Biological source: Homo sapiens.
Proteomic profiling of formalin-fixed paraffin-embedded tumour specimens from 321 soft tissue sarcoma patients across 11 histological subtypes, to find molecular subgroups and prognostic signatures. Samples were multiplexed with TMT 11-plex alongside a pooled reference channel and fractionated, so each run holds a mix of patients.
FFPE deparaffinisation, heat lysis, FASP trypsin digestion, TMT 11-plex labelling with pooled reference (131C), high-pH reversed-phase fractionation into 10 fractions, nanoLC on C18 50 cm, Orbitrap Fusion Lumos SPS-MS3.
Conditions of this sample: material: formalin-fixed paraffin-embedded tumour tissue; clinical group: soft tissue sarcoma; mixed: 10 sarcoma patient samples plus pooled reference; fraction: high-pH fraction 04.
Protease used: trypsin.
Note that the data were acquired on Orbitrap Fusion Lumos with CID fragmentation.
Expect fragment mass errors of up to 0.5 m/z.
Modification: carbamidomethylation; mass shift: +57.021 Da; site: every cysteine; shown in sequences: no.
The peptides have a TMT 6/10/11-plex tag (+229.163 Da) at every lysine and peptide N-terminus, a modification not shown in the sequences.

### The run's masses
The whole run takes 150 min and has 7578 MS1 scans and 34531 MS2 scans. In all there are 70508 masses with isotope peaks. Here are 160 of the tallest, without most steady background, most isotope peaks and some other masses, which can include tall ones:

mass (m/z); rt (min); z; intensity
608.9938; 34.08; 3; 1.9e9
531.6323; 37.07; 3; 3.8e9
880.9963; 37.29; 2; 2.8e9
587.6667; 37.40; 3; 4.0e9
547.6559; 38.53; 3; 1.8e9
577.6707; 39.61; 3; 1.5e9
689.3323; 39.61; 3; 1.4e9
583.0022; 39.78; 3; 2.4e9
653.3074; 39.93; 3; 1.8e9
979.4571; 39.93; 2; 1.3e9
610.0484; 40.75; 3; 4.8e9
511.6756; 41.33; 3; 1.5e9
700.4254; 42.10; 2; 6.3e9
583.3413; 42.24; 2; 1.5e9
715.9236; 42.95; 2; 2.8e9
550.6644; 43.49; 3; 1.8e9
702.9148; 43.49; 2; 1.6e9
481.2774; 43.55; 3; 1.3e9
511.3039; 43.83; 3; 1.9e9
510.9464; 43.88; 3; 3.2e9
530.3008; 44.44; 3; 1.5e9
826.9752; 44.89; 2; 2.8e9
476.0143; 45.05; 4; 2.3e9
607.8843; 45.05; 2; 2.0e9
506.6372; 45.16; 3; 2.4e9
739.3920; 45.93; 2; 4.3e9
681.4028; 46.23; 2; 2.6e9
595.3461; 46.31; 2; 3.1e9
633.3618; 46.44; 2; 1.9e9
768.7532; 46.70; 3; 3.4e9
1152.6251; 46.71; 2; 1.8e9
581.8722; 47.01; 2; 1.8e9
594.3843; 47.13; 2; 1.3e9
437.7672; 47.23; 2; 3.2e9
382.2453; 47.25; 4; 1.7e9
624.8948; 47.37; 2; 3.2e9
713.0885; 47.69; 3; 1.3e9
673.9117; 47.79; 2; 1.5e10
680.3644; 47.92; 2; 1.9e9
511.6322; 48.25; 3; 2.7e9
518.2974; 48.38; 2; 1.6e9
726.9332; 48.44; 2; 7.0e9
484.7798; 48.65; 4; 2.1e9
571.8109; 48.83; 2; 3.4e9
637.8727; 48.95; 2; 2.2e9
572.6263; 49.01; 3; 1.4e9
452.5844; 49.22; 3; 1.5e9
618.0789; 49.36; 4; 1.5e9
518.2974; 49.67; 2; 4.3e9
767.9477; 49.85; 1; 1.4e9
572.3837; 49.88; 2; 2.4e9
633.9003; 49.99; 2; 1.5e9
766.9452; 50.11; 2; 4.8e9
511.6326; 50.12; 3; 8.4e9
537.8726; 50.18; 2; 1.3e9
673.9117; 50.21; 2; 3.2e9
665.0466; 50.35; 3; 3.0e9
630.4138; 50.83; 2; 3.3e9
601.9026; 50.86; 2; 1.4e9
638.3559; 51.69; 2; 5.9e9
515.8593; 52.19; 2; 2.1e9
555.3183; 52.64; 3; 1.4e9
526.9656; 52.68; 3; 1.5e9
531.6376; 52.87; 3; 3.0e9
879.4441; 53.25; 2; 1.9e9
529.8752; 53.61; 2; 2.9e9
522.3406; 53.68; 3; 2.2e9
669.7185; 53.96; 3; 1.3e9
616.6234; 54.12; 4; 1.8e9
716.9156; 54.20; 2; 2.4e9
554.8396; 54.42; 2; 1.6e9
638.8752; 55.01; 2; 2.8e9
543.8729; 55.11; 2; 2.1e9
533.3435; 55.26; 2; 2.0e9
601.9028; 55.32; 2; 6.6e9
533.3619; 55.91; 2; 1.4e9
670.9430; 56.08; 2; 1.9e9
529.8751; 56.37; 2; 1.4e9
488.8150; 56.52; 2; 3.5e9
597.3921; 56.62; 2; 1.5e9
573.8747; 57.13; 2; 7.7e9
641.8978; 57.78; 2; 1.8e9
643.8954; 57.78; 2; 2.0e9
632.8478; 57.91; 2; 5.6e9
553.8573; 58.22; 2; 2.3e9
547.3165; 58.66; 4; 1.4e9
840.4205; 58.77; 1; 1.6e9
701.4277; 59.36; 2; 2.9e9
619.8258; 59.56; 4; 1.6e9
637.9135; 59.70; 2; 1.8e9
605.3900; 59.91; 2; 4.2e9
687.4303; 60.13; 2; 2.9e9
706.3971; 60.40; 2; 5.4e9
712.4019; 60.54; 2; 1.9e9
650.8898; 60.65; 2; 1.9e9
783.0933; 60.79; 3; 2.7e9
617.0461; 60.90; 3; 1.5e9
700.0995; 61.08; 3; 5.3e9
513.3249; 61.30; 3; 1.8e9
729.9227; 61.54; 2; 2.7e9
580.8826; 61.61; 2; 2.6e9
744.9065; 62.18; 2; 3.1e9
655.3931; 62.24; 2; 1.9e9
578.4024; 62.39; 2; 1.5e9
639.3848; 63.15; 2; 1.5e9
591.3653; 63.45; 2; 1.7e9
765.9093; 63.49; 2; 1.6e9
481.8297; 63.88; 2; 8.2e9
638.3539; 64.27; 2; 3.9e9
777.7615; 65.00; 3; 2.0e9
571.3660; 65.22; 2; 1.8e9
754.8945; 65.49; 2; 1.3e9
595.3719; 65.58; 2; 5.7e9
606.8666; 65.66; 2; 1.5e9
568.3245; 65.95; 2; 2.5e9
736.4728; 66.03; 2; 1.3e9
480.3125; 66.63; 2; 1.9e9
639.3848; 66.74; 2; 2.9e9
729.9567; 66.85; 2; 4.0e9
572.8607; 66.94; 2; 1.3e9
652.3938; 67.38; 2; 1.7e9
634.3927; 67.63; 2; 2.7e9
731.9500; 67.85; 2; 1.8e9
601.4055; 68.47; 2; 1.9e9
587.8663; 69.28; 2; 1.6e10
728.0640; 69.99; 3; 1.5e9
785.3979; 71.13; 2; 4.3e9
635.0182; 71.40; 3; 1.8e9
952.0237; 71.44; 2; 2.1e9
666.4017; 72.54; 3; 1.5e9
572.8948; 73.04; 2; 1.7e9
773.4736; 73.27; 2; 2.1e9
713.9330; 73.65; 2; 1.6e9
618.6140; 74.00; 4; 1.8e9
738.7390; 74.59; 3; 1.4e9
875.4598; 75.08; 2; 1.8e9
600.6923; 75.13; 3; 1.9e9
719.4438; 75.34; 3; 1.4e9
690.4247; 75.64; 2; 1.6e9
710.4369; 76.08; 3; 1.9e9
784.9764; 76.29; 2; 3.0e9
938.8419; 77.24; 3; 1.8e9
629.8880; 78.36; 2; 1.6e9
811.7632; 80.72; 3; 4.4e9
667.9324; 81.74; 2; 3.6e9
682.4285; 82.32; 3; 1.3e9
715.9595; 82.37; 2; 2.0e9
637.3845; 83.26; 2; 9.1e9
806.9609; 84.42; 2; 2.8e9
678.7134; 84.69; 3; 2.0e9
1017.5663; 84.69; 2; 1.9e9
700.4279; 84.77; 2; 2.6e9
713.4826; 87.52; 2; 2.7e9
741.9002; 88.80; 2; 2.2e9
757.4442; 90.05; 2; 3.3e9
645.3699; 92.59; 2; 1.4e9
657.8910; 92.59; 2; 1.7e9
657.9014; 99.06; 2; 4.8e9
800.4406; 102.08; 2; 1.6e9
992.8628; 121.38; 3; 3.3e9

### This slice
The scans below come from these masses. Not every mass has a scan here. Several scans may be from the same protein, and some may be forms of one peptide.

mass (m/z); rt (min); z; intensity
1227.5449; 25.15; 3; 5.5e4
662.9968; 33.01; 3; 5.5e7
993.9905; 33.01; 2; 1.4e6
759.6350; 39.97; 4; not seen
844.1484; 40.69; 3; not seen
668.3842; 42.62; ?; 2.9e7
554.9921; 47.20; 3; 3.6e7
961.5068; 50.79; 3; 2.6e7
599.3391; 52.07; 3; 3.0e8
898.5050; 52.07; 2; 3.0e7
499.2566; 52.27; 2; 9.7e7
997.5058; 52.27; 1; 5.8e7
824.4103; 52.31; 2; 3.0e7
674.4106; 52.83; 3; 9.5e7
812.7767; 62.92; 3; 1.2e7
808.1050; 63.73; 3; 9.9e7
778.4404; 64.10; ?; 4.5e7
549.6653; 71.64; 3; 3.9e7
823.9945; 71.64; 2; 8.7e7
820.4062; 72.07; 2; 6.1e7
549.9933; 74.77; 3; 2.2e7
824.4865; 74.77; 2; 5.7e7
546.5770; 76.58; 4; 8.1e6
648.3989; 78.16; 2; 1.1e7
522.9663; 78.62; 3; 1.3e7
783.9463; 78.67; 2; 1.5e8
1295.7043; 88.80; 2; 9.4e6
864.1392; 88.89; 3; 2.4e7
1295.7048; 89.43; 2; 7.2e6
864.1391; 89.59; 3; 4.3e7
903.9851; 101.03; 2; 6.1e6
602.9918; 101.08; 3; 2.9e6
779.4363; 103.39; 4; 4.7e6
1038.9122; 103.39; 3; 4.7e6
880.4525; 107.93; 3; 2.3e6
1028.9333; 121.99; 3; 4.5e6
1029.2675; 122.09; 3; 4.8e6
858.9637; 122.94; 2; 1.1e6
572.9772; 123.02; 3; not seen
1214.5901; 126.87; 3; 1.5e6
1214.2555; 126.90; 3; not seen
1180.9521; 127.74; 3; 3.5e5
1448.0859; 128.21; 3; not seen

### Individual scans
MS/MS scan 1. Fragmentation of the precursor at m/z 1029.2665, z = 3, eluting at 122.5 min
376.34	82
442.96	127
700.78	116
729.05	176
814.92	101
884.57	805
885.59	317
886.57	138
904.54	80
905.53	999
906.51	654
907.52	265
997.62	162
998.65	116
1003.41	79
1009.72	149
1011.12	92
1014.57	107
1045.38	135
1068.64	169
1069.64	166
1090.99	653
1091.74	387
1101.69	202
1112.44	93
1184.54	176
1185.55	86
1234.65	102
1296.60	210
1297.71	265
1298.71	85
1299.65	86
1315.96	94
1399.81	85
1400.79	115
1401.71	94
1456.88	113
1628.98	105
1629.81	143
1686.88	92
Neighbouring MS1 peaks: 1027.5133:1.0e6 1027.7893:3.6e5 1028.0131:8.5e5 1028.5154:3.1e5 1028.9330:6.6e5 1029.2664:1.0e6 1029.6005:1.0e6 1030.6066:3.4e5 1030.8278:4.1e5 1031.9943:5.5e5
Likeliest peptide: SYAVVGVPPDIMGIGPAYAIPVALQK with an M+1 precursor
Est. probability: 80%
Next best: none
Source protein: 3-ketoacyl-CoA thiolase, peroxisomal (ACAA1, P09110), if the peptide is right
Ions assigned: {"376.34": "y1", "442.96": "y6^2+", "729.05": "y12^2+", "814.92": "b14^2+", "884.57": "y6", "885.59": "y6 M+1", "905.53": "b7", "906.51": "b7 M+1", "997.62": "y7", "998.65": "y7 M+1", "1068.64": "y8", "1090.99": "y19^2+", "1234.65": "b23^2+", "1399.81": "y11", "1456.88": "y12", "1628.98": "b14"}

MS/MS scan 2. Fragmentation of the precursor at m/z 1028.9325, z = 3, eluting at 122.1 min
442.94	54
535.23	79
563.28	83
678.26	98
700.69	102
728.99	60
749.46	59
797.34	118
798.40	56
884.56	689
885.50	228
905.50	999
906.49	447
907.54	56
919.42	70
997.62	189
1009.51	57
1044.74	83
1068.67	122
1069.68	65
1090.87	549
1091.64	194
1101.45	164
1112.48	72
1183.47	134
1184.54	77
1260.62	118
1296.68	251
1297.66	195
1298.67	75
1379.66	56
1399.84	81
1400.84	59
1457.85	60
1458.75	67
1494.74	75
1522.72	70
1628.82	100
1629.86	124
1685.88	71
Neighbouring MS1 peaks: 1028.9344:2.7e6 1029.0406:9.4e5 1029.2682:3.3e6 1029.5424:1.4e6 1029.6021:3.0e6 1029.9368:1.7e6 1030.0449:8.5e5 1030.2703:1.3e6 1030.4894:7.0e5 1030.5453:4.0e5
Likeliest peptide: SYAVVGVPPDIMGIGPAYAIPVALQK
Est. probability: 90%
Next best: none
Source protein: 3-ketoacyl-CoA thiolase, peroxisomal (ACAA1, P09110)
Ions assigned: {"442.94": "y6^2+", "700.69": "y11^2+", "728.99": "y12^2+", "749.46": "b5", "884.56": "y6", "885.50": "y6 M+1", "905.50": "b7", "906.49": "b7 M+1", "997.62": "y7", "1009.51": "b18^2+", "1044.74": "b19^2+", "1068.67": "y8", "1069.68": "y8 M+1", "1090.87": "y19^2+", "1101.45": "b20^2+", "1399.84": "y11", "1400.84": "y11 M+1", "1458.75": "b12", "1628.82": "b14", "1629.86": "b14 M+1", "1685.88": "b15"}

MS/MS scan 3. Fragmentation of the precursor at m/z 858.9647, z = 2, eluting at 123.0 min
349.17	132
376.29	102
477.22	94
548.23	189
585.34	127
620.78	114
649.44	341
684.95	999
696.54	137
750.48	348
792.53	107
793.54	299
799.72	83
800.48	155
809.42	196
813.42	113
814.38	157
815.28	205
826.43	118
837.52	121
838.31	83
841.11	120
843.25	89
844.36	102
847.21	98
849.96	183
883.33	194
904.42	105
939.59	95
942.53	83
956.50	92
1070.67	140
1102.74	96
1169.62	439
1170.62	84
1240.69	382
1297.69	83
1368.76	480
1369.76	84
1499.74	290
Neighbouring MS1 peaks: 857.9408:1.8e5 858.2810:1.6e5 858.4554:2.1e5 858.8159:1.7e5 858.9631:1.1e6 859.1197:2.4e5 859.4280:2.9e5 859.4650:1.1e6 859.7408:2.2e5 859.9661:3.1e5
Likeliest peptide: LDLLEEQVAGAMQA
Est. probability: 99%
Next best: none
Source protein: EMILIN-1 (EMILIN1, Q9Y6C2)
Ions assigned: {"349.17": "y3", "477.22": "y5", "548.23": "y6", "813.42": "b5", "849.96": "precursor-H2O^2+", "904.42": "y9", "942.53": "b6", "1070.67": "b7", "1169.62": "b8", "1170.62": "b8 M+1", "1240.69": "b9", "1297.69": "b10", "1368.76": "b11", "1369.76": "b11 M+1", "1499.74": "b12"}

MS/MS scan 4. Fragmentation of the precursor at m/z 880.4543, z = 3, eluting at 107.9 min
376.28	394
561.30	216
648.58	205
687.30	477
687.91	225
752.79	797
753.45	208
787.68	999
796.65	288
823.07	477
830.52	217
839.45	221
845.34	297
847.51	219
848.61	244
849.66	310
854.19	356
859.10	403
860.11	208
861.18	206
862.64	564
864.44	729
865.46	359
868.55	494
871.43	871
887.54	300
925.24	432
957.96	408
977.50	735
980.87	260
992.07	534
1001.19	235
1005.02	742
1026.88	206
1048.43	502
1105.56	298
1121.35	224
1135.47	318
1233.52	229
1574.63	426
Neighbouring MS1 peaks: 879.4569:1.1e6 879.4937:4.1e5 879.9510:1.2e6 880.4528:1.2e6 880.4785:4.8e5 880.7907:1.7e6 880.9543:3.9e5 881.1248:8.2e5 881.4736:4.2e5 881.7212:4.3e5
Likeliest peptide: IYPEEMIQTGISAIDGMN[Deamidated]SIAR
Est. probability: 40%
Next best: none
Source protein: V-type proton ATPase subunit B, brain isoform (ATP6V1B2, P21281), if the peptide is right
Ions assigned: {"561.30": "y5", "752.79": "b11^2+", "787.68": "b12-H2O^2+", "796.65": "b12^2+", "823.07": "b13-H2O^2+", "864.44": "y8", "865.46": "y8 M+1", "977.50": "y9", "1048.43": "y10", "1105.56": "b7", "1135.47": "y11", "1233.52": "b8"}

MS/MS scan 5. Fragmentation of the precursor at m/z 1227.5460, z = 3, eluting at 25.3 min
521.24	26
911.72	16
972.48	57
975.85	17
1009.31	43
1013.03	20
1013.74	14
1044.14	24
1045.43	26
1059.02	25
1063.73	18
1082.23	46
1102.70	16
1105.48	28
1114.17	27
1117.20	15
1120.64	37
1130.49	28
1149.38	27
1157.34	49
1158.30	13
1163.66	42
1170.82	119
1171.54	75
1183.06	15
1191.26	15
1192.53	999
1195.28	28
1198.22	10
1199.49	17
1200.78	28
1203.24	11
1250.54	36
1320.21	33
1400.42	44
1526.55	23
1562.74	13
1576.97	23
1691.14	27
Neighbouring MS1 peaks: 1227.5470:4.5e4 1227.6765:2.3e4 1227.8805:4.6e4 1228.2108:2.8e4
Likeliest peptide: unknown

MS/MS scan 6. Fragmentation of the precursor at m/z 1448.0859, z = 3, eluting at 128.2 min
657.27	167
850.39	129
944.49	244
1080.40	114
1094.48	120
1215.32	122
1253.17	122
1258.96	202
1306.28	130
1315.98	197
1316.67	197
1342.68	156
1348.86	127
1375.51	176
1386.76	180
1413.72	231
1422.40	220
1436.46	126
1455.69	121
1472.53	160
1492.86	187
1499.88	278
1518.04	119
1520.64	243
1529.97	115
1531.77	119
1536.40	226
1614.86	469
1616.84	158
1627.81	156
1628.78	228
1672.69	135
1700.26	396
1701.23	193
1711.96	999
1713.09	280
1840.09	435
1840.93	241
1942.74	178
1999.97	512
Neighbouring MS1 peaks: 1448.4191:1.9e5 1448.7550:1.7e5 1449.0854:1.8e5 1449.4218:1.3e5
Likeliest peptide: N[Deamidated]GSITQIPILTMPN[Deamidated]DDITHPIPDLTGYITEGQIYVDR
Est. probability: 85%
Next best: none
Source protein: V-type proton ATPase subunit B, brain isoform (ATP6V1B2, P21281)
Ions assigned: {"850.39": "y7", "944.49": "b7", "1094.48": "y19^2+", "1258.96": "y22^2+", "1413.72": "y12", "1422.40": "y25^2+", "1499.88": "b12", "1627.81": "y14", "1700.26": "y30^2+", "1711.96": "b14", "1713.09": "b14 M+1", "1999.97": "y36^2+"}

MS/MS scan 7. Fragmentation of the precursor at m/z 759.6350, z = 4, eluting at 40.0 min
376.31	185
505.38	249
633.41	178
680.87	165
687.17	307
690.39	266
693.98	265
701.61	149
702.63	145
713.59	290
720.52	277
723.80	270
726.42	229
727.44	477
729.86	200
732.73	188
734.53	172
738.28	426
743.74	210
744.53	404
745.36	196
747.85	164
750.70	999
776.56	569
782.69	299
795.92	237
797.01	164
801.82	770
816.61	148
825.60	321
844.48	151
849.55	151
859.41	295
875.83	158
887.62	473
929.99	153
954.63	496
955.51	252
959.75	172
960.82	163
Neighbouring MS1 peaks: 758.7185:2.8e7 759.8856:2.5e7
Likeliest peptide: QEEENPAEETGEEKQDTQEK
Est. probability: 99%
Next best: none
Source protein: Alpha-endosulfine (ENSA, O43768)
Ions assigned: {"376.31": "y1", "505.38": "y2", "633.41": "y3", "693.98": "b10^2+", "727.44": "b4-H2O", "734.53": "y4", "825.60": "y10^2+", "849.55": "y5", "859.41": "b5", "875.83": "y11^2+"}

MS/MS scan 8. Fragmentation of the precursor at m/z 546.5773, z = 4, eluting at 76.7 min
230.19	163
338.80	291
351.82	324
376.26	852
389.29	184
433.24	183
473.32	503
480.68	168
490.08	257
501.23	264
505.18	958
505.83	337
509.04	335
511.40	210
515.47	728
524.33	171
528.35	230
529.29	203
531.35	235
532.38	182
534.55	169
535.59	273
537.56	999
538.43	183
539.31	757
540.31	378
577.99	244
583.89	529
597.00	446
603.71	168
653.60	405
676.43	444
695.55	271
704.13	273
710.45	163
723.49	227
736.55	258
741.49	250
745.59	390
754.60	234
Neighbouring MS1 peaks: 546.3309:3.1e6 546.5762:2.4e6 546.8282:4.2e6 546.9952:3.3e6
Likeliest peptide: KDLVDYITTHYK
Est. probability: 99%
Next best: none
Source protein: Mitochondrial-processing peptidase subunit beta (PMPCB, O75439)
Ions assigned: {"338.80": "y3^2+", "351.82": "b2^2+", "376.26": "y1", "389.29": "y4^2+", "515.47": "b5^2+", "539.31": "y2", "577.99": "y7^2+", "597.00": "b6^2+", "653.60": "b7^2+", "676.43": "y3", "704.13": "b8^2+", "741.49": "y10^2+", "754.60": "b9^2+"}

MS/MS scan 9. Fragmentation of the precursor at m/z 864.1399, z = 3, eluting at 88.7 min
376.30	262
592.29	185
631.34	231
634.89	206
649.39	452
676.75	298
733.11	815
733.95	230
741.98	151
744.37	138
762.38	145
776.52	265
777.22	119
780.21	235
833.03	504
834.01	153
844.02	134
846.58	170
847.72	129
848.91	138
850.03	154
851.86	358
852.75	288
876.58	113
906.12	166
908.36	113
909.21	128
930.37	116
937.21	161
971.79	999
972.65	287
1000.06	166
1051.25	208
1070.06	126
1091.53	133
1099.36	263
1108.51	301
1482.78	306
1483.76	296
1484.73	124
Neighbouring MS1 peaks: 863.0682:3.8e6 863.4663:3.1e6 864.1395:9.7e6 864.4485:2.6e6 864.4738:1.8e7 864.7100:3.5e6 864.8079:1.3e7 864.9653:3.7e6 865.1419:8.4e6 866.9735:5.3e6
Likeliest peptide: LGTDQPLDQATISLQMGTN[Deamidated]K
Est. probability: 85%
Next best: none
Source protein: Calponin-1 (CNN1, P51911)
Ions assigned: {"376.30": "y1", "592.29": "y3", "631.34": "y4-H2O", "634.89": "b10^2+", "649.39": "y4", "733.11": "b12-H2O^2+", "741.98": "b12^2+", "744.37": "b5", "762.38": "y5-H2O", "776.52": "b13-H2O^2+", "833.03": "b14-H2O^2+", "906.12": "b15^2+", "908.36": "y6", "971.79": "b16^2+", "1000.06": "b17^2+", "1091.53": "y8-NH3", "1108.51": "y8", "1482.78": "b12", "1483.76": "b12 M+1"}

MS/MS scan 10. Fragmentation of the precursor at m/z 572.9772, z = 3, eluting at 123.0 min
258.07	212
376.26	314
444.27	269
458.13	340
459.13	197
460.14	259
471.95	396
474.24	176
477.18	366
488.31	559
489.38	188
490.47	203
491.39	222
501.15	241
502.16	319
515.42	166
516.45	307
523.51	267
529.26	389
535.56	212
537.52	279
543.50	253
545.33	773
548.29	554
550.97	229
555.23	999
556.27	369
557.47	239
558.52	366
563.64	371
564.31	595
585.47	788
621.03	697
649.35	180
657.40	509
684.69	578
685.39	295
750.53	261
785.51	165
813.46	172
Same neutral mass as scan 3, in a different charge state and at about the same time. Recurring here: that scan's b5, y5 and y6.
Likeliest peptide: LDLLEEQVAGAMQA
Est. probability: 90%
Next best: none
Source protein: EMILIN-1 (EMILIN1, Q9Y6C2)
Ions assigned: {"458.13": "b2", "460.14": "y5-NH3", "477.18": "y5", "543.50": "a3", "548.29": "y6", "585.47": "b8^2+", "621.03": "b9^2+", "649.35": "b10^2+", "684.69": "b11^2+ or b4", "750.53": "b12^2+", "785.51": "a5", "813.46": "b5"}

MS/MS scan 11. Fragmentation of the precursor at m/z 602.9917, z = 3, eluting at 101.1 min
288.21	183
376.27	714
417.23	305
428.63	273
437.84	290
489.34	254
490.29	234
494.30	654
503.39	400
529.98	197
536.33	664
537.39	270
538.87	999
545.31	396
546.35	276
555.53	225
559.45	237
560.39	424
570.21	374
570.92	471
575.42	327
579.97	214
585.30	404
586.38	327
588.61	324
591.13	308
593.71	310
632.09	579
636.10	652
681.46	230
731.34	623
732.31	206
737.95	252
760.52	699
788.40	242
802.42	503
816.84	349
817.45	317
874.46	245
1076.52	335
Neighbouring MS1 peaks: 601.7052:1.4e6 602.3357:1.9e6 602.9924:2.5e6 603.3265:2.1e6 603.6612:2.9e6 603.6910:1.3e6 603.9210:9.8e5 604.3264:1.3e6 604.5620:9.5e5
Likeliest peptide: LLGMETMAWQEIR
Est. probability: 99%
Next best: none
Source protein: Complement C2 (C2, P06681)
Ions assigned: {"288.21": "y2", "417.23": "y3", "428.63": "b6-H2O^2+", "437.84": "b6^2+", "494.30": "b7-H2O^2+", "503.39": "b7^2+", "529.98": "b8-H2O^2+", "538.87": "b8^2+", "545.31": "y4", "632.09": "b9^2+", "731.34": "y5", "732.31": "y5 M+1", "760.52": "b11^2+", "802.42": "y6", "816.84": "b12^2+", "874.46": "b6", "1076.52": "b8"}

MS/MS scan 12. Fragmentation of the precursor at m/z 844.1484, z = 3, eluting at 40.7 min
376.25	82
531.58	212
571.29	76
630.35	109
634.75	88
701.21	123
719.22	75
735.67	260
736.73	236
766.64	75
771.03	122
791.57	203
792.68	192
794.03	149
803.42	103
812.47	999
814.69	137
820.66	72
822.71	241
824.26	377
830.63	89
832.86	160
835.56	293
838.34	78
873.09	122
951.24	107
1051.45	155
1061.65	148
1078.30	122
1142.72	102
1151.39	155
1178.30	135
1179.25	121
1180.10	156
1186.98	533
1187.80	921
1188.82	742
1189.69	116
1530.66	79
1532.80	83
Likeliest peptide: AEAERPEEQAEASGLKK
Est. probability: 99%
Next best: none
Source protein: A-kinase anchor protein 12 (AKAP12, Q02952)
Ions assigned: {"376.25": "y1", "531.58": "y6^2+", "571.29": "b8^2+", "630.35": "b4", "701.21": "y15^3+", "719.22": "b16^3+", "735.67": "b11^2+", "771.03": "b12^2+", "814.69": "b13^2+", "824.26": "y11^2+", "838.34": "precursor-H2O^3+", "873.09": "y12^2+", "951.24": "y13^2+", "1051.45": "y15^2+", "1061.65": "y6", "1078.30": "b16^2+"}

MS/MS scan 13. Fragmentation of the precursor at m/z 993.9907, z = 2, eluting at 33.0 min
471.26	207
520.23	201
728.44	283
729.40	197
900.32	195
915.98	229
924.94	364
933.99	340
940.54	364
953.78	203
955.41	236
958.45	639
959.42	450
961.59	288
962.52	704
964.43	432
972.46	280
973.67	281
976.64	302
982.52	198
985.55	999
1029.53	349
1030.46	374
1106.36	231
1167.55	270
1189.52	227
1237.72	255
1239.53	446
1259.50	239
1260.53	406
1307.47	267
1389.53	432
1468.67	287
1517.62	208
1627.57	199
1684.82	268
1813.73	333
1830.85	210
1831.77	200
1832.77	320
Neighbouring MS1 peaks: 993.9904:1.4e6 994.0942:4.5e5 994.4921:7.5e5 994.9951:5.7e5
Likeliest peptide: LQQEATEHATESEER
Est. probability: 90%
Next best: none
Source protein: EMILIN-1 (EMILIN1, Q9Y6C2)
Ions assigned: {"471.26": "b2", "520.23": "y4", "728.44": "b4", "900.32": "b6", "958.45": "y8", "959.42": "y8 M+1", "1029.53": "b7", "1237.72": "b9", "1259.50": "y11", "1627.57": "y14-NH3"}

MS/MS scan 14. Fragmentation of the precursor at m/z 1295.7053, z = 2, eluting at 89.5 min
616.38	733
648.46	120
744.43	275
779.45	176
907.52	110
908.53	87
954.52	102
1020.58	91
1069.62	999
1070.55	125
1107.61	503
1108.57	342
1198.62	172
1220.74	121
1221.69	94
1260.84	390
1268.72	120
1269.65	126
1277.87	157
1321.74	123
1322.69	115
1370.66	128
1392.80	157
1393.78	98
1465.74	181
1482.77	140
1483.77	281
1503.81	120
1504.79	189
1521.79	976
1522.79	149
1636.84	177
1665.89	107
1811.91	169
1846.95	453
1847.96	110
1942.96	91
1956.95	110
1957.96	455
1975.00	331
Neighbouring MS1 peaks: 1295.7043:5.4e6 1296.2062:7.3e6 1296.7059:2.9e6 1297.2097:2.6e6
Likeliest peptide: LGTDQPLDQ[Deamidated]ATISLQMGTNK
Est. probability: 99%
Next best: none
Source protein: Calponin-1 (CNN1, P51911)
Ions assigned: {"616.38": "b4", "648.46": "y4", "744.43": "b5", "779.45": "y5", "907.52": "y6", "954.52": "b7", "1020.58": "y7", "1069.62": "b8", "1070.55": "b8 M+1", "1107.61": "y8", "1108.57": "y8 M+1", "1198.62": "b9", "1220.74": "y9", "1221.69": "y9 M+1", "1269.65": "b10", "1321.74": "y10", "1322.69": "y10 M+1", "1370.66": "b11", "1392.80": "y11", "1393.78": "y11 M+1", "1465.74": "b12-H2O", "1483.77": "b12", "1503.81": "y12-H2O", "1504.79": "y12-NH3", "1521.79": "y12", "1522.79": "y12 M+1", "1636.84": "y13", "1665.89": "b14-H2O", "1811.91": "b15", "1846.95": "y15", "1847.96": "y15 M+1", "1942.96": "b16", "1956.95": "y16-H2O", "1975.00": "y16"}

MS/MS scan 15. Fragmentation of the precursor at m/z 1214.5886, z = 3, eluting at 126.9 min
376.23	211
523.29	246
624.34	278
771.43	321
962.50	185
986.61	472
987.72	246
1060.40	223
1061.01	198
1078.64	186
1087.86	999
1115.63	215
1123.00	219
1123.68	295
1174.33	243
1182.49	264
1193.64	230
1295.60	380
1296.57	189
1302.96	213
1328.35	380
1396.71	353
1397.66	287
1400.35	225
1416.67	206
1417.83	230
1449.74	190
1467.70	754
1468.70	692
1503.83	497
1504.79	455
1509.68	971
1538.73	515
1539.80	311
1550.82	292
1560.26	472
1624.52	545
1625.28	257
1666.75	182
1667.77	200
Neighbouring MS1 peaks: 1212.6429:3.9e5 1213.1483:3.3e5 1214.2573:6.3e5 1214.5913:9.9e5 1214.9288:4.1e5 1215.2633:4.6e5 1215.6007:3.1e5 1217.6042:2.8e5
Likeliest peptide: DEYDDLSDLTAAQ[Deamidated]QETLSDWESQFTFK
Est. probability: 40%
Next best: DEYDDLSDLTAAQQETLSDWESQFTFK with an M+1 precursor (confidence 25%); DEYDDLSDLTAAQQ[Deamidated]ETLSDWESQFTFK (confidence 20%)
Source protein: Membrane-associated progesterone receptor component 1 (PGRMC1, O00264)
Ions assigned for the first candidate: {"376.23": "y1", "523.29": "y2", "624.34": "y3", "771.43": "y4", "962.50": "b6-H2O", "986.61": "y6", "987.72": "y6 M+1", "1061.01": "b17-H2O^2+", "1087.86": "y16^2+", "1115.63": "y7", "1123.68": "y17^2+", "1174.33": "y18^2+", "1182.49": "b8", "1295.60": "b9", "1296.57": "b9 M+1", "1328.35": "b21^2+", "1396.71": "b10", "1397.66": "b10 M+1", "1416.67": "y9", "1449.74": "b11-H2O", "1467.70": "b11", "1468.70": "b11 M+1", "1503.83": "y10", "1504.79": "y10 M+1", "1509.68": "b24^2+", "1538.73": "b12", "1539.80": "b12 M+1", "1560.26": "b25^2+"}

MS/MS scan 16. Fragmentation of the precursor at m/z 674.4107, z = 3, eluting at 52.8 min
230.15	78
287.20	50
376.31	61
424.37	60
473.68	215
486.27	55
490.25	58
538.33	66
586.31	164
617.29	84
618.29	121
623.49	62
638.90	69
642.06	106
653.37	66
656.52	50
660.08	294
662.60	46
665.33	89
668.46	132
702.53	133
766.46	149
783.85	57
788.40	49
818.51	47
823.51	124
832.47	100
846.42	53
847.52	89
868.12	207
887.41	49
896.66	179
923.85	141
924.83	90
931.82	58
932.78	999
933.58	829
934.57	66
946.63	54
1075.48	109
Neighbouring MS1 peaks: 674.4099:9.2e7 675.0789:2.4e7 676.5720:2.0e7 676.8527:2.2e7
Likeliest peptide: GPAYGLSAEVKNK
Est. probability: 99%
Next best: none
Source protein: Calponin-1 (CNN1, P51911)
Ions assigned: {"287.20": "b1", "376.31": "y1", "424.37": "y3^2+", "473.68": "b8^2+ or y4^2+", "490.25": "y2", "617.29": "y7^2+", "618.29": "b4", "665.33": "y8-NH3^2+ or y8-H2O^2+", "668.46": "precursor-H2O^3+", "702.53": "y9^2+", "766.46": "b11^2+", "783.85": "y10^2+", "788.40": "b6", "823.51": "b12^2+", "847.52": "y3", "868.12": "y12^2+", "1075.48": "b9 or y5"}

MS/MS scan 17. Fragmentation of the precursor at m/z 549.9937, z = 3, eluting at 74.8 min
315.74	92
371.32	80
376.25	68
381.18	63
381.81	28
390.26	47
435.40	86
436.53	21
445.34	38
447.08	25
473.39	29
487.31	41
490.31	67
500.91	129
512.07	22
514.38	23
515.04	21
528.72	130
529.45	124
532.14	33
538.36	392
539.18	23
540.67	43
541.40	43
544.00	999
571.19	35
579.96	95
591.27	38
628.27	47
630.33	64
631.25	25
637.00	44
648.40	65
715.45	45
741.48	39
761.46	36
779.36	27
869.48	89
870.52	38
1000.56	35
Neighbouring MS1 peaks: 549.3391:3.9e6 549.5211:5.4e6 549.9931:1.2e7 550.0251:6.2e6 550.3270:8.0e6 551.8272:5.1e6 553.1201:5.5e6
Likeliest peptide: N[Deamidated]IIGLQMGTNK
Est. probability: 95%
Next best: none
Source protein: Calponin-1 (CNN1, P51911)
Ions assigned: {"371.32": "b5^2+", "376.25": "y1", "390.26": "y5^2+", "435.40": "b6^2+", "490.31": "y2", "500.91": "b7^2+", "529.45": "b8^2+", "544.00": "precursor-H2O^3+", "579.96": "b9^2+", "591.27": "y3", "630.33": "y4-H2O", "631.25": "y4-H2O M+1", "637.00": "b10^2+", "648.40": "y4", "741.48": "b5", "779.36": "y5", "869.48": "b6", "870.52": "b6 M+1", "1000.56": "b7"}

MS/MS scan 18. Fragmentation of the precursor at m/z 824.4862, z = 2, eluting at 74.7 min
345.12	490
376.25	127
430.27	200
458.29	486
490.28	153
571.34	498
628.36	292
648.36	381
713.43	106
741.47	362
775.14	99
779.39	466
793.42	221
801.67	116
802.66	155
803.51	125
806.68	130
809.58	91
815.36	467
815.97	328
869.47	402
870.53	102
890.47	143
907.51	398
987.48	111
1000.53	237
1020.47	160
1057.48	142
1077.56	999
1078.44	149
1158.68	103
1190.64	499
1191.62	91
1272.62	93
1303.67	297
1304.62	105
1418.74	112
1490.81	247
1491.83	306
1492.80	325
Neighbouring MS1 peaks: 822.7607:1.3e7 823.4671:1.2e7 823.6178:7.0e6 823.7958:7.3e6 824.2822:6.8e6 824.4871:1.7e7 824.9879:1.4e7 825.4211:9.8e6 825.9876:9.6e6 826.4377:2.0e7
The same neutral mass as scan 17, at another charge and at about the same time. Shared peaks include that scan's b5, b6, b7, y1, y2, y4 and y5.
Likeliest peptide: N[Deamidated]IIGLQMGTNK
Est. probability: 99%
Next best: none
Source protein: Calponin-1 (CNN1, P51911)
Ions assigned: {"345.12": "b1", "376.25": "y1", "430.27": "a2", "458.29": "b2", "490.28": "y2", "571.34": "b3", "628.36": "b4", "648.36": "y4", "713.43": "a5", "741.47": "b5", "779.39": "y5", "815.36": "precursor-H2O^2+", "869.47": "b6", "870.53": "b6 M+1", "890.47": "y6-NH3", "907.51": "y6", "1000.53": "b7", "1020.47": "y7", "1057.48": "b8", "1077.56": "y8", "1078.44": "y8 M+1", "1158.68": "b9", "1190.64": "y9", "1191.62": "y9 M+1", "1272.62": "b10", "1303.67": "y10", "1304.62": "y10 M+1"}

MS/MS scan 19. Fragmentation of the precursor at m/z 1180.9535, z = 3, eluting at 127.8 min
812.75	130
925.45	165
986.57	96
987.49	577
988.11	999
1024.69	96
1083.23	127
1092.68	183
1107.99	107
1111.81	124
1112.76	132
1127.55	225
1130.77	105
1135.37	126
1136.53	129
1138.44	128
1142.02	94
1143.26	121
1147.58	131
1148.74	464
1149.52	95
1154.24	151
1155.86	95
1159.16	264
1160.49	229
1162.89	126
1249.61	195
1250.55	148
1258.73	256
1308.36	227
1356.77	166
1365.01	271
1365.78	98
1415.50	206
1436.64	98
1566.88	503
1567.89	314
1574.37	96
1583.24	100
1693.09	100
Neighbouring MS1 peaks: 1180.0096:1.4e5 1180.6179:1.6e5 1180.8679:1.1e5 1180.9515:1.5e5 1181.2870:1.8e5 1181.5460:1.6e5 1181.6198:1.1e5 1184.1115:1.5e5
Likeliest peptide: ERWENPLMGWASTADPLSNMVLTFSTK with an M+1 precursor
Est. probability: 90%
Next best: none
Source protein: NADH dehydrogenase [ubiquinone] iron-sulfur protein 4, mitochondrial (NDUFS4, O43181)
Ions assigned: {"925.45": "y6", "987.49": "b15^2+", "1024.69": "y7", "1092.68": "b17^2+", "1136.53": "b7-H2O or b18^2+", "1155.86": "y8", "1258.73": "b20^2+", "1308.36": "b21^2+", "1356.77": "y10", "1365.01": "b22^2+", "1415.50": "b23^2+", "1566.88": "y12", "1567.89": "y12 M+1"}

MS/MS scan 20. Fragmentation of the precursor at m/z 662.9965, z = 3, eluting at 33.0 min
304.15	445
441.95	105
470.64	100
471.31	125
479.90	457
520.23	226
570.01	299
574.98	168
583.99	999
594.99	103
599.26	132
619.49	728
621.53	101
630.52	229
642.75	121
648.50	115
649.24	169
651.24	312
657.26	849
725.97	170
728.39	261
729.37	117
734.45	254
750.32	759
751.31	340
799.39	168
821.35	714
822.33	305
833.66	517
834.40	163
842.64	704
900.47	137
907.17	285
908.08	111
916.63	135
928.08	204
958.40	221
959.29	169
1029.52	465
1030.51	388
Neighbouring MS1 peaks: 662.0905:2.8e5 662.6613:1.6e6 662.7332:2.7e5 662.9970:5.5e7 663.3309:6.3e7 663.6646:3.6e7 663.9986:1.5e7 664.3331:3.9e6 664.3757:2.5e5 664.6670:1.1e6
Same neutral mass as scan 13, at another charge and at about the same time. The peaks in common include that scan's b2, b4, b6, b7, y4 and y8.
Likeliest peptide: LQQEATEHATESEER
Est. probability: 99%
Next best: none
Source protein: EMILIN-1 (EMILIN1, Q9Y6C2)
Ions assigned: {"304.15": "y2", "471.31": "b2", "479.90": "y8^2+", "520.23": "y4", "574.98": "b8-H2O^2+", "583.99": "b8^2+", "594.99": "y10^2+", "599.26": "b3", "619.49": "b9^2+", "630.52": "y11^2+", "649.24": "y5", "657.26": "precursor-H2O^3+", "728.39": "b4", "729.37": "b4 M+1", "734.45": "b11^2+", "750.32": "y6", "751.31": "y6 M+1", "799.39": "b5", "821.35": "y7", "822.33": "y7 M+1", "842.64": "b13^2+", "900.47": "b6", "907.17": "b14^2+", "958.40": "y8", "959.29": "y8 M+1", "1029.52": "b7", "1030.51": "b7 M+1"}

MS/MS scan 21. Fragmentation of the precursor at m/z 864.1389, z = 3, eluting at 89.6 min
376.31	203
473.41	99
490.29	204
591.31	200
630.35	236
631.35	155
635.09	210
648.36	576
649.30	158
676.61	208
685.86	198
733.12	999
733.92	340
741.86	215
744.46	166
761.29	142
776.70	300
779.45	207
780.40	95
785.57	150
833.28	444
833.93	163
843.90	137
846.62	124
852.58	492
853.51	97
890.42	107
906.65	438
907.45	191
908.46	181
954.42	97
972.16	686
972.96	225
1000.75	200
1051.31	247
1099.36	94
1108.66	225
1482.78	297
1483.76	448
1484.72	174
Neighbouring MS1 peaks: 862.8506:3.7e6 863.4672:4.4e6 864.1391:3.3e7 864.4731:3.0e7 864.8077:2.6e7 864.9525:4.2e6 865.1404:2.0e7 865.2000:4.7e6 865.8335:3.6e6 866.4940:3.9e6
The same neutral mass as scan 14, at another charge and at about the same time. A modification may sit on another residue here, which would move the fragments between the two sites. Shared peaks include that scan's b5, b7, y4 and y5.
Likeliest peptide: LGTDQPLDQATISLQ[Deamidated]MGTNK
Est. probability: 95%
Next best: none
Source protein: Calponin-1 (CNN1, P51911)
Ions assigned: {"376.31": "y1", "490.29": "y2", "591.31": "y3", "630.35": "y4-H2O", "635.09": "b10^2+", "648.36": "y4", "649.30": "y4 M+1", "676.61": "b11-H2O^2+", "685.86": "b11^2+", "733.12": "b12-H2O^2+", "741.86": "b12^2+", "744.46": "b5", "776.70": "b13-H2O^2+", "779.45": "y5", "780.40": "y5 M+1", "785.57": "b13^2+", "833.28": "b14-H2O^2+", "890.42": "y6-H2O", "906.65": "b15^2+", "908.46": "y6", "954.42": "b7", "972.16": "b16^2+", "1000.75": "b17^2+", "1051.31": "b18^2+", "1108.66": "y8", "1482.78": "b12"}

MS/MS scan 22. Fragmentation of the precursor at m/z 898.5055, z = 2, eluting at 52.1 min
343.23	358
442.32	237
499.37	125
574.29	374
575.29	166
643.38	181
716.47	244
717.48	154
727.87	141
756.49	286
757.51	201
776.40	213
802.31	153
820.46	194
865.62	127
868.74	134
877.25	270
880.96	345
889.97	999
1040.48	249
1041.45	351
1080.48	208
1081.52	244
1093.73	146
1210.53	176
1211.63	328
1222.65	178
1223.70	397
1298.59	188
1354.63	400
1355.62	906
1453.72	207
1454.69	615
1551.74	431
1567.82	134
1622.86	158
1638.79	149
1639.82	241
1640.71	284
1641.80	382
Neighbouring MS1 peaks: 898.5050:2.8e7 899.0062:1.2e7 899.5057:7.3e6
Likeliest peptide: LVGSGLHTVEAAGEAR
Est. probability: 99%
Next best: none
Source protein: EMILIN-1 (EMILIN1, Q9Y6C2)
Ions assigned: {"343.23": "b1", "442.32": "b2", "499.37": "b3", "574.29": "y6", "575.29": "y6 M+1", "643.38": "b5", "727.87": "y15^2+", "756.49": "b6", "802.31": "y8", "865.62": "a7", "1040.48": "y10", "1093.73": "b9", "1210.53": "y12", "1222.65": "b10", "1354.63": "y14", "1453.72": "y15"}

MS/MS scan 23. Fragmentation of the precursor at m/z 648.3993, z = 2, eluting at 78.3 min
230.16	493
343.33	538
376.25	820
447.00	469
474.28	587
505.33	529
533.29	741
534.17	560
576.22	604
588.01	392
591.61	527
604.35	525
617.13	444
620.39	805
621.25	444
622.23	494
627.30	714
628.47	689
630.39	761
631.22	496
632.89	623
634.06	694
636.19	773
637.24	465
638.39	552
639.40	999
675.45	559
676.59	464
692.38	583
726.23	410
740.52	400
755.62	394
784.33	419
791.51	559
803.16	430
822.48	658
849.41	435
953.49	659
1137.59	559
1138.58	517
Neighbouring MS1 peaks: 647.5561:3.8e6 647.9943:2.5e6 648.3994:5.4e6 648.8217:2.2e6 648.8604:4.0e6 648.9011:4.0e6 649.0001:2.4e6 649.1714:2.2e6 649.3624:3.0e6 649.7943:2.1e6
Likeliest peptide: LMFAVEK
Est. probability: 99%
Next best: none
Source protein: Protein odr-4 homolog (ODR4, Q5SWX8)
Ions assigned: {"343.33": "b1", "376.25": "y1", "474.28": "b2", "505.33": "y2", "604.35": "y3", "639.40": "precursor-H2O^2+", "675.45": "y4", "692.38": "b4", "791.51": "b5", "822.48": "y5", "953.49": "y6"}

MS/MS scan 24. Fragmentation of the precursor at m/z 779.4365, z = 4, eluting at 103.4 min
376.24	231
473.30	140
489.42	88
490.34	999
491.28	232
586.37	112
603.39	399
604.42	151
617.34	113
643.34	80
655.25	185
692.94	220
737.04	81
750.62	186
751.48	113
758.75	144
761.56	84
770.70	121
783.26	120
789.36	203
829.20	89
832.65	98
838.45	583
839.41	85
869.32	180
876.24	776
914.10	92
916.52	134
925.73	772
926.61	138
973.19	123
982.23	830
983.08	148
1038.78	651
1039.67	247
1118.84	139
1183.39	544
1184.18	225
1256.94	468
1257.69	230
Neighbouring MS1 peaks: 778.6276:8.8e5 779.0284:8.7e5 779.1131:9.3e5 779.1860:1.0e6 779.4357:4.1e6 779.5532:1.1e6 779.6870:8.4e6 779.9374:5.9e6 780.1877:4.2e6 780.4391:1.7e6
Likeliest peptide: IGNNFM[Oxidation]DGLKDGIILCEFINK
Est. probability: 99%
Next best: none
Source protein: Calponin-1 (CNN1, P51911)
Ions assigned: {"376.24": "y1", "473.30": "y2-NH3", "490.34": "y2", "491.28": "y2 M+1", "586.37": "y3-NH3", "603.39": "y3", "604.42": "y3 M+1", "750.62": "y4", "751.48": "y4 M+1", "783.26": "b10^2+", "869.32": "b12^2+", "916.52": "b13-H2O^2+", "925.73": "b13^2+", "973.19": "b14-H2O^2+", "982.23": "b14^2+", "1038.78": "b15^2+", "1118.84": "b16^2+", "1183.39": "b17^2+", "1256.94": "b18^2+"}

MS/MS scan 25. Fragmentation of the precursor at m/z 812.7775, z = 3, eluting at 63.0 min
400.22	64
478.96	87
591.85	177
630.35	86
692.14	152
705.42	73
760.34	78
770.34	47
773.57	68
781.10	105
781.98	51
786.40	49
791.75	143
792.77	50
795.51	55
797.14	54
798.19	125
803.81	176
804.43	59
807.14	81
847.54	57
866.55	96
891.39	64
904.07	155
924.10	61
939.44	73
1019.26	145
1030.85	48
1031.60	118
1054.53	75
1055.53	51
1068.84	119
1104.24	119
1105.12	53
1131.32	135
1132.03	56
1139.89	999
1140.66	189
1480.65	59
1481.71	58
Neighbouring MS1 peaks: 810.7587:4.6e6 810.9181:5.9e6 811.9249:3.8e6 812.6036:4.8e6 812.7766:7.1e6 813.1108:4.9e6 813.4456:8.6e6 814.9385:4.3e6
Likeliest peptide: none found

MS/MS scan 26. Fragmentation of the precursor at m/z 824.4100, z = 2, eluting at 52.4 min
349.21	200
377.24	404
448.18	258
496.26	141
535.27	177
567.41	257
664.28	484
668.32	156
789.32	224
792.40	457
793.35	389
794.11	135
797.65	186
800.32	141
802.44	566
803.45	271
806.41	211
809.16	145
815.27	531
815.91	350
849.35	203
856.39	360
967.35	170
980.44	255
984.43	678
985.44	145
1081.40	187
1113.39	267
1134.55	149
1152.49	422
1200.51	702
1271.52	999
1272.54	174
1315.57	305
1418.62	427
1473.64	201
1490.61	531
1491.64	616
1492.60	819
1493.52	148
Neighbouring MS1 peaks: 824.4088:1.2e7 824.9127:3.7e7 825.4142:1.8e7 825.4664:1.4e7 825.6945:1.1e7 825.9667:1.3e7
Likeliest peptide: FASQ[Deamidated]QGMTAYGTR
Est. probability: 95%
Next best: none
Source protein: Calponin-1 (CNN1, P51911)
Ions assigned: {"349.21": "a1", "377.24": "b1", "448.18": "b2", "496.26": "y4", "535.27": "b3", "567.41": "y5", "664.28": "b4", "668.32": "y6", "792.40": "b5", "815.27": "precursor-H2O^2+", "849.35": "b6", "856.39": "y8", "967.35": "y9-NH3", "980.44": "b7", "984.43": "y9", "985.44": "y9 M+1", "1081.40": "b8", "1113.39": "y10", "1134.55": "b9-H2O", "1152.49": "b9", "1200.51": "y11", "1271.52": "y12", "1272.54": "y12 M+1", "1315.57": "b10", "1473.64": "b12"}

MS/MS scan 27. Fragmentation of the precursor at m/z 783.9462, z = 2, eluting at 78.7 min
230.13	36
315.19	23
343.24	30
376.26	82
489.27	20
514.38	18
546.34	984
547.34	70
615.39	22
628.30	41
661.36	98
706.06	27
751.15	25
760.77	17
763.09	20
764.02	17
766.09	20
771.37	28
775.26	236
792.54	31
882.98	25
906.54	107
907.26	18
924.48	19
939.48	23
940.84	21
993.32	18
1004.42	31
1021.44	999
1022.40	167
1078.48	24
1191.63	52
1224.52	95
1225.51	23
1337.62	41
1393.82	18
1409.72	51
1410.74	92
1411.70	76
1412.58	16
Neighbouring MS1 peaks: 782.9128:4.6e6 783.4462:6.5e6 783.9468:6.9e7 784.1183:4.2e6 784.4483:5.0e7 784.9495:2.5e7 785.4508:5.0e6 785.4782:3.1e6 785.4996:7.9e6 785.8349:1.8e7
Likeliest peptide: IGNNFMDGLK
Est. probability: 99%
Next best: none
Source protein: Calponin-1 (CNN1, P51911)
Ions assigned: {"315.19": "a1", "343.24": "b1", "376.26": "y1", "489.27": "y2", "514.38": "b3", "546.34": "y3", "547.34": "y3 M+1", "628.30": "b4", "661.36": "y4", "792.54": "y5", "906.54": "b6", "939.48": "y6", "1004.42": "b7-NH3", "1021.44": "b7", "1022.40": "b7 M+1", "1078.48": "b8", "1191.63": "b9", "1224.52": "y9", "1225.51": "y9 M+1"}

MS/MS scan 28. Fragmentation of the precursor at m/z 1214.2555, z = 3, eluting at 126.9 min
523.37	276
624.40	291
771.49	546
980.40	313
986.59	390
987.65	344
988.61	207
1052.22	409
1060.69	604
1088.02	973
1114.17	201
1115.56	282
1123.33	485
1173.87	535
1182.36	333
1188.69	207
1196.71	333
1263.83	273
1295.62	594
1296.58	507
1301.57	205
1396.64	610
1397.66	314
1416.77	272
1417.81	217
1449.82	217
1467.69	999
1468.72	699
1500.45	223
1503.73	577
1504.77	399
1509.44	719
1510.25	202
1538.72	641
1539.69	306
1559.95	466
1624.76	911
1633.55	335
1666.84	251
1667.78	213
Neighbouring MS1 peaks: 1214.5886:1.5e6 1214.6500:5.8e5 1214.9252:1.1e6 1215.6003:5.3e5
Likeliest peptide: DEYDDLSDLTAAQQETLSDWESQFTFK
Est. probability: 99%
Next best: none
Source protein: Membrane-associated progesterone receptor component 1 (PGRMC1, O00264)
Ions assigned: {"523.37": "y2", "624.40": "y3", "771.49": "y4", "980.40": "b6", "986.59": "y6", "1052.22": "y15^2+", "1060.69": "b17-H2O^2+", "1088.02": "y16^2+", "1114.17": "y17-H2O^2+", "1115.56": "y7", "1123.33": "y17^2+", "1173.87": "y18^2+", "1263.83": "b20^2+", "1295.62": "b9", "1296.58": "b9 M+1", "1301.57": "y8", "1396.64": "b10", "1397.66": "b10 M+1", "1416.77": "y9", "1417.81": "y9 M+1", "1449.82": "b11-H2O", "1467.69": "b11", "1468.72": "b11 M+1", "1500.45": "b24-H2O^2+", "1503.73": "y10", "1504.77": "y10 M+1", "1509.44": "b24^2+", "1538.72": "b12", "1539.69": "b12 M+1", "1559.95": "b25^2+", "1633.55": "b26^2+", "1666.84": "b13", "1667.78": "b13 M+1"}

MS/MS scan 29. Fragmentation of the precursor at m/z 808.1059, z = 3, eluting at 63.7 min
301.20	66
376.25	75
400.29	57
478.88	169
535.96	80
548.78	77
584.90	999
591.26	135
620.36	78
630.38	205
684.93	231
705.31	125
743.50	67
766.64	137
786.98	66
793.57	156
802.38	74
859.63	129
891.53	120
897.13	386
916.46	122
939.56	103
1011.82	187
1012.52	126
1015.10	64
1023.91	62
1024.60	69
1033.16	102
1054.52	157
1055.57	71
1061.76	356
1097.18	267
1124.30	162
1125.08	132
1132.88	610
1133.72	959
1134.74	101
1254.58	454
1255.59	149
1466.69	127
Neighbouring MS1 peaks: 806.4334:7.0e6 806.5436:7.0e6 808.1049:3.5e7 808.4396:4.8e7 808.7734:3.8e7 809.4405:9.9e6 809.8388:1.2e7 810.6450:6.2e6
Likeliest peptide: AVTELGRPDAEYWNSQK
Est. probability: 99%
Next best: none
Source protein: HLA class II histocompatibility antigen, DRB1 beta chain (HLA-DRB1, P01911) (or a close relative)
Ions assigned: {"301.20": "b1", "376.25": "y1", "400.29": "b2", "478.88": "b7^2+", "584.90": "b9^2+", "591.26": "y3", "620.36": "b10^2+", "630.38": "b4", "684.93": "b11^2+", "705.31": "y4", "743.50": "b5", "766.64": "b12^2+", "802.38": "precursor-H2O^3+", "859.63": "b13^2+", "891.53": "y5", "897.13": "y13^2+", "916.46": "b14^2+", "939.56": "b7-NH3", "1011.82": "y15^2+", "1015.10": "b16-H2O^2+", "1023.91": "b16^2+", "1054.52": "y6", "1055.57": "y6 M+1", "1061.76": "y16^2+", "1254.58": "y8", "1255.59": "y8 M+1", "1466.69": "y10"}

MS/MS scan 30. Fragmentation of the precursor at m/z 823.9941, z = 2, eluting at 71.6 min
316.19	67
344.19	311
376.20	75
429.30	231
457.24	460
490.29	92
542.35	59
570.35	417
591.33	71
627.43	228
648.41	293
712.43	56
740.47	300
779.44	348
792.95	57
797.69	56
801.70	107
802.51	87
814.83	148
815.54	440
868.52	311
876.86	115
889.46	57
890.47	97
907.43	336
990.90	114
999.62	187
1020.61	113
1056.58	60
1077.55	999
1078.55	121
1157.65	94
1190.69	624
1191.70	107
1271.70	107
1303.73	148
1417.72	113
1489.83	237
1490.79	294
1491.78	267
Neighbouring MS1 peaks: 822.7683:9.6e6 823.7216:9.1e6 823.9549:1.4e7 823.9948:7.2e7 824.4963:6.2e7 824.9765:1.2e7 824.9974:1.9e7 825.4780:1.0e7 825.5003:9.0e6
Compared with scan 18, this peptide measures about 0.98 Da lighter. Shared peaks include that scan's y2, y4, y5, y6, y7, y8, y9 and y10.
Likeliest peptide: NIIGLQMGTNK
Est. probability: 99%
Next best: none
Source protein: Calponin-1 (CNN1, P51911)
Ions assigned: {"316.19": "a1", "344.19": "b1", "376.20": "y1", "429.30": "a2", "457.24": "b2", "490.29": "y2", "542.35": "a3", "570.35": "b3", "591.33": "y3", "627.43": "b4", "648.41": "y4", "712.43": "a5", "740.47": "b5", "779.44": "y5", "814.83": "precursor-H2O^2+", "868.52": "b6", "889.46": "y6-H2O", "890.47": "y6-NH3", "907.43": "y6", "999.62": "b7", "1020.61": "y7", "1056.58": "b8", "1077.55": "y8", "1078.55": "y8 M+1", "1157.65": "b9", "1190.69": "y9", "1191.70": "y9 M+1", "1271.70": "b10", "1303.73": "y10"}

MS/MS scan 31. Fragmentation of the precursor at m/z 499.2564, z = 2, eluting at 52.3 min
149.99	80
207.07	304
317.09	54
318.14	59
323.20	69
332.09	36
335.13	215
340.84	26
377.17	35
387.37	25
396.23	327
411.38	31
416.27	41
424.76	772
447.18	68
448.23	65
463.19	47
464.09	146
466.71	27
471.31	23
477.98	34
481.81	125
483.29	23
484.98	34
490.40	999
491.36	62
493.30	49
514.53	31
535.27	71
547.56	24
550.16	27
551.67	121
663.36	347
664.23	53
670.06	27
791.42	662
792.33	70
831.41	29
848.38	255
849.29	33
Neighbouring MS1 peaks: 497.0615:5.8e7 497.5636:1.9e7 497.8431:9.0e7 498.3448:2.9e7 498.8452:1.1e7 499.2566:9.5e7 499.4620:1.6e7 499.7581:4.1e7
Relative to scan 26, the neutral mass is about 650.31 Da lighter. Shared peaks include that scan's b1, b2 and b3. Moved by the same mass: that scan's y10 to 463.19 (y4 here), y11 to 550.16 (y5 here).
Likeliest peptide: FASQQGM
Est. probability: 99%
Next best: none
Source protein: Calponin-1 (CNN1, P51911)
Ions assigned: {"149.99": "y1", "207.07": "y2", "317.09": "y3-H2O", "318.14": "y3-NH3", "335.13": "y3", "377.17": "b1", "448.23": "b2", "463.19": "y4", "490.40": "precursor-H2O^2+", "535.27": "b3", "550.16": "y5", "663.36": "b4", "664.23": "b4 M+1", "791.42": "b5", "792.33": "b5 M+1", "831.41": "b6-NH3", "848.38": "b6", "849.29": "b6 M+1"}

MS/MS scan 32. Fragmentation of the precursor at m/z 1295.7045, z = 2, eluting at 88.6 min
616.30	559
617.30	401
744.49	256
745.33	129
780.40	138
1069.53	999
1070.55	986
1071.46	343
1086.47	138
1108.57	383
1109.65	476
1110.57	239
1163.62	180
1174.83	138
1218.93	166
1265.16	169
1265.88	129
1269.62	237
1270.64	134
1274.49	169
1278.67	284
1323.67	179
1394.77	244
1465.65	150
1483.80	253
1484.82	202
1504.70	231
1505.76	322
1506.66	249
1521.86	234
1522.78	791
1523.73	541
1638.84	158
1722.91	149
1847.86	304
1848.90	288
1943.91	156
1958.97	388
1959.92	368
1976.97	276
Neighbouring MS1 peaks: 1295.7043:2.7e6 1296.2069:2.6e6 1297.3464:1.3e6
Same precursor as scan 14. A modification may sit on another residue here, which would move the fragments between the two sites. The peaks in common include that scan's b4, b5, b8 and y12.
Likeliest peptide: LGTDQPLDQATISLQMGTN[Deamidated]K
Est. probability: 70%
Next best: LGTDQPLDQ[Deamidated]ATISLQMGTNK (confidence 5%)
Positional isomers that this scan does not fully resolve.
Source protein: Calponin-1 (CNN1, P51911), if the peptide is right
Ions assigned for the first candidate: {"616.30": "b4", "744.49": "b5", "745.33": "b5 M+1", "780.40": "y5", "1069.53": "b8", "1108.57": "y8", "1504.70": "y12-NH3", "1521.86": "y12"}

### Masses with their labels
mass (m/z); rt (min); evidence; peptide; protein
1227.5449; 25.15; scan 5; not assigned; -
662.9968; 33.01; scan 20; LQQEATEHATESEER; EMILIN1
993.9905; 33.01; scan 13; LQQEATEHATESEER; EMILIN1
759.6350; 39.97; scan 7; QEEENPAEETGEEKQDTQEK; ENSA
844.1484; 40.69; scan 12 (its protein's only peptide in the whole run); AEAERPEEQAEASGLKK; AKAP12 (rests on one peptide)
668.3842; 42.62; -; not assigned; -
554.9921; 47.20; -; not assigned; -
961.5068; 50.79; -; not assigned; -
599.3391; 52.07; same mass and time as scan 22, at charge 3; LVGSGLHTVEAAGEAR; EMILIN1
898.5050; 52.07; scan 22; LVGSGLHTVEAAGEAR; EMILIN1
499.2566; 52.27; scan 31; FASQQGM; CNN1
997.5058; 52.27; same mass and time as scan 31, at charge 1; FASQQGM; CNN1
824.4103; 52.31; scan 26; FASQ[Deamidated]QGMTAYGTR; CNN1
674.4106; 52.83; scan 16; GPAYGLSAEVKNK; CNN1
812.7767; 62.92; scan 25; not assigned; -
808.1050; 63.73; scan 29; AVTELGRPDAEYWNSQK; HLA-DRB1 (or a close relative)
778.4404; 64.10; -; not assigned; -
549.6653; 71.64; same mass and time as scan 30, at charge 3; NIIGLQMGTNK; CNN1
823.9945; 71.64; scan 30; NIIGLQMGTNK; CNN1
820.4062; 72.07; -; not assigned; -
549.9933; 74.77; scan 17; N[Deamidated]IIGLQMGTNK; CNN1
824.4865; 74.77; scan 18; N[Deamidated]IIGLQMGTNK; CNN1
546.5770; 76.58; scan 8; KDLVDYITTHYK; PMPCB
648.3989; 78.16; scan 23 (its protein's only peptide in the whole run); LMFAVEK; ODR4 (rests on one peptide)
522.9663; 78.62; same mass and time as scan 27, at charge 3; IGNNFMDGLK; CNN1
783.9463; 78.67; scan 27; IGNNFMDGLK; CNN1
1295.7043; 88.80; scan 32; LGTDQPLDQATISLQMGTN[Deamidated]K (uncertain); CNN1, if the peptide is right
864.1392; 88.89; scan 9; LGTDQPLDQATISLQMGTN[Deamidated]K; CNN1
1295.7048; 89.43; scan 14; LGTDQPLDQ[Deamidated]ATISLQMGTNK; CNN1
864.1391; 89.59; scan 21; LGTDQPLDQATISLQ[Deamidated]MGTNK; CNN1
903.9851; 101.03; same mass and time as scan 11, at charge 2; LLGMETMAWQEIR; C2
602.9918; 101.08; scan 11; LLGMETMAWQEIR; C2
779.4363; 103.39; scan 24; IGNNFM[Oxidation]DGLKDGIILCEFINK; CNN1
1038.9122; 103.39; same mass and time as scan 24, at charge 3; IGNNFM[Oxidation]DGLKDGIILCEFINK; CNN1
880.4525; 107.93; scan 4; IYPEEMIQTGISAIDGMN[Deamidated]SIAR (only a guess); ATP6V1B2, if the peptide is right
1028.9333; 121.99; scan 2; SYAVVGVPPDIMGIGPAYAIPVALQK; ACAA1
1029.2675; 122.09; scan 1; SYAVVGVPPDIMGIGPAYAIPVALQK with an M+1 precursor (uncertain); ACAA1, if the peptide is right
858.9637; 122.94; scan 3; LDLLEEQVAGAMQA; EMILIN1
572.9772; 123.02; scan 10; LDLLEEQVAGAMQA; EMILIN1
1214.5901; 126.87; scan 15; DEYDDLSDLTAAQ[Deamidated]QETLSDWESQFTFK (modification uncertain); PGRMC1
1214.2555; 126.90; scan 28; DEYDDLSDLTAAQQETLSDWESQFTFK; PGRMC1
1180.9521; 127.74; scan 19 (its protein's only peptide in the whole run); ERWENPLMGWASTADPLSNMVLTFSTK with an M+1 precursor; NDUFS4 (rests on one peptide)
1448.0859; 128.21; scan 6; N[Deamidated]GSITQIPILTMPN[Deamidated]DDITHPIPDLTGYITEGQIYVDR; ATP6V1B2

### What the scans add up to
- Scans 3, 10, 13, 20 and 22: 3 peptides of EMILIN-1 (EMILIN1, Q9Y6C2). These scans cover residues 464-477, 513-528 and 692-706 of its 1016 residues.
- Scans 9, 14, 16, 17, 18, 21, 24, 26, 27, 30 and 31: 7 peptides of Calponin-1 (CNN1, P51911). These scans cover residues 9-21, 46-66, 162-185 and 193-212 of its 297 residues. Scan 32 may belong here too.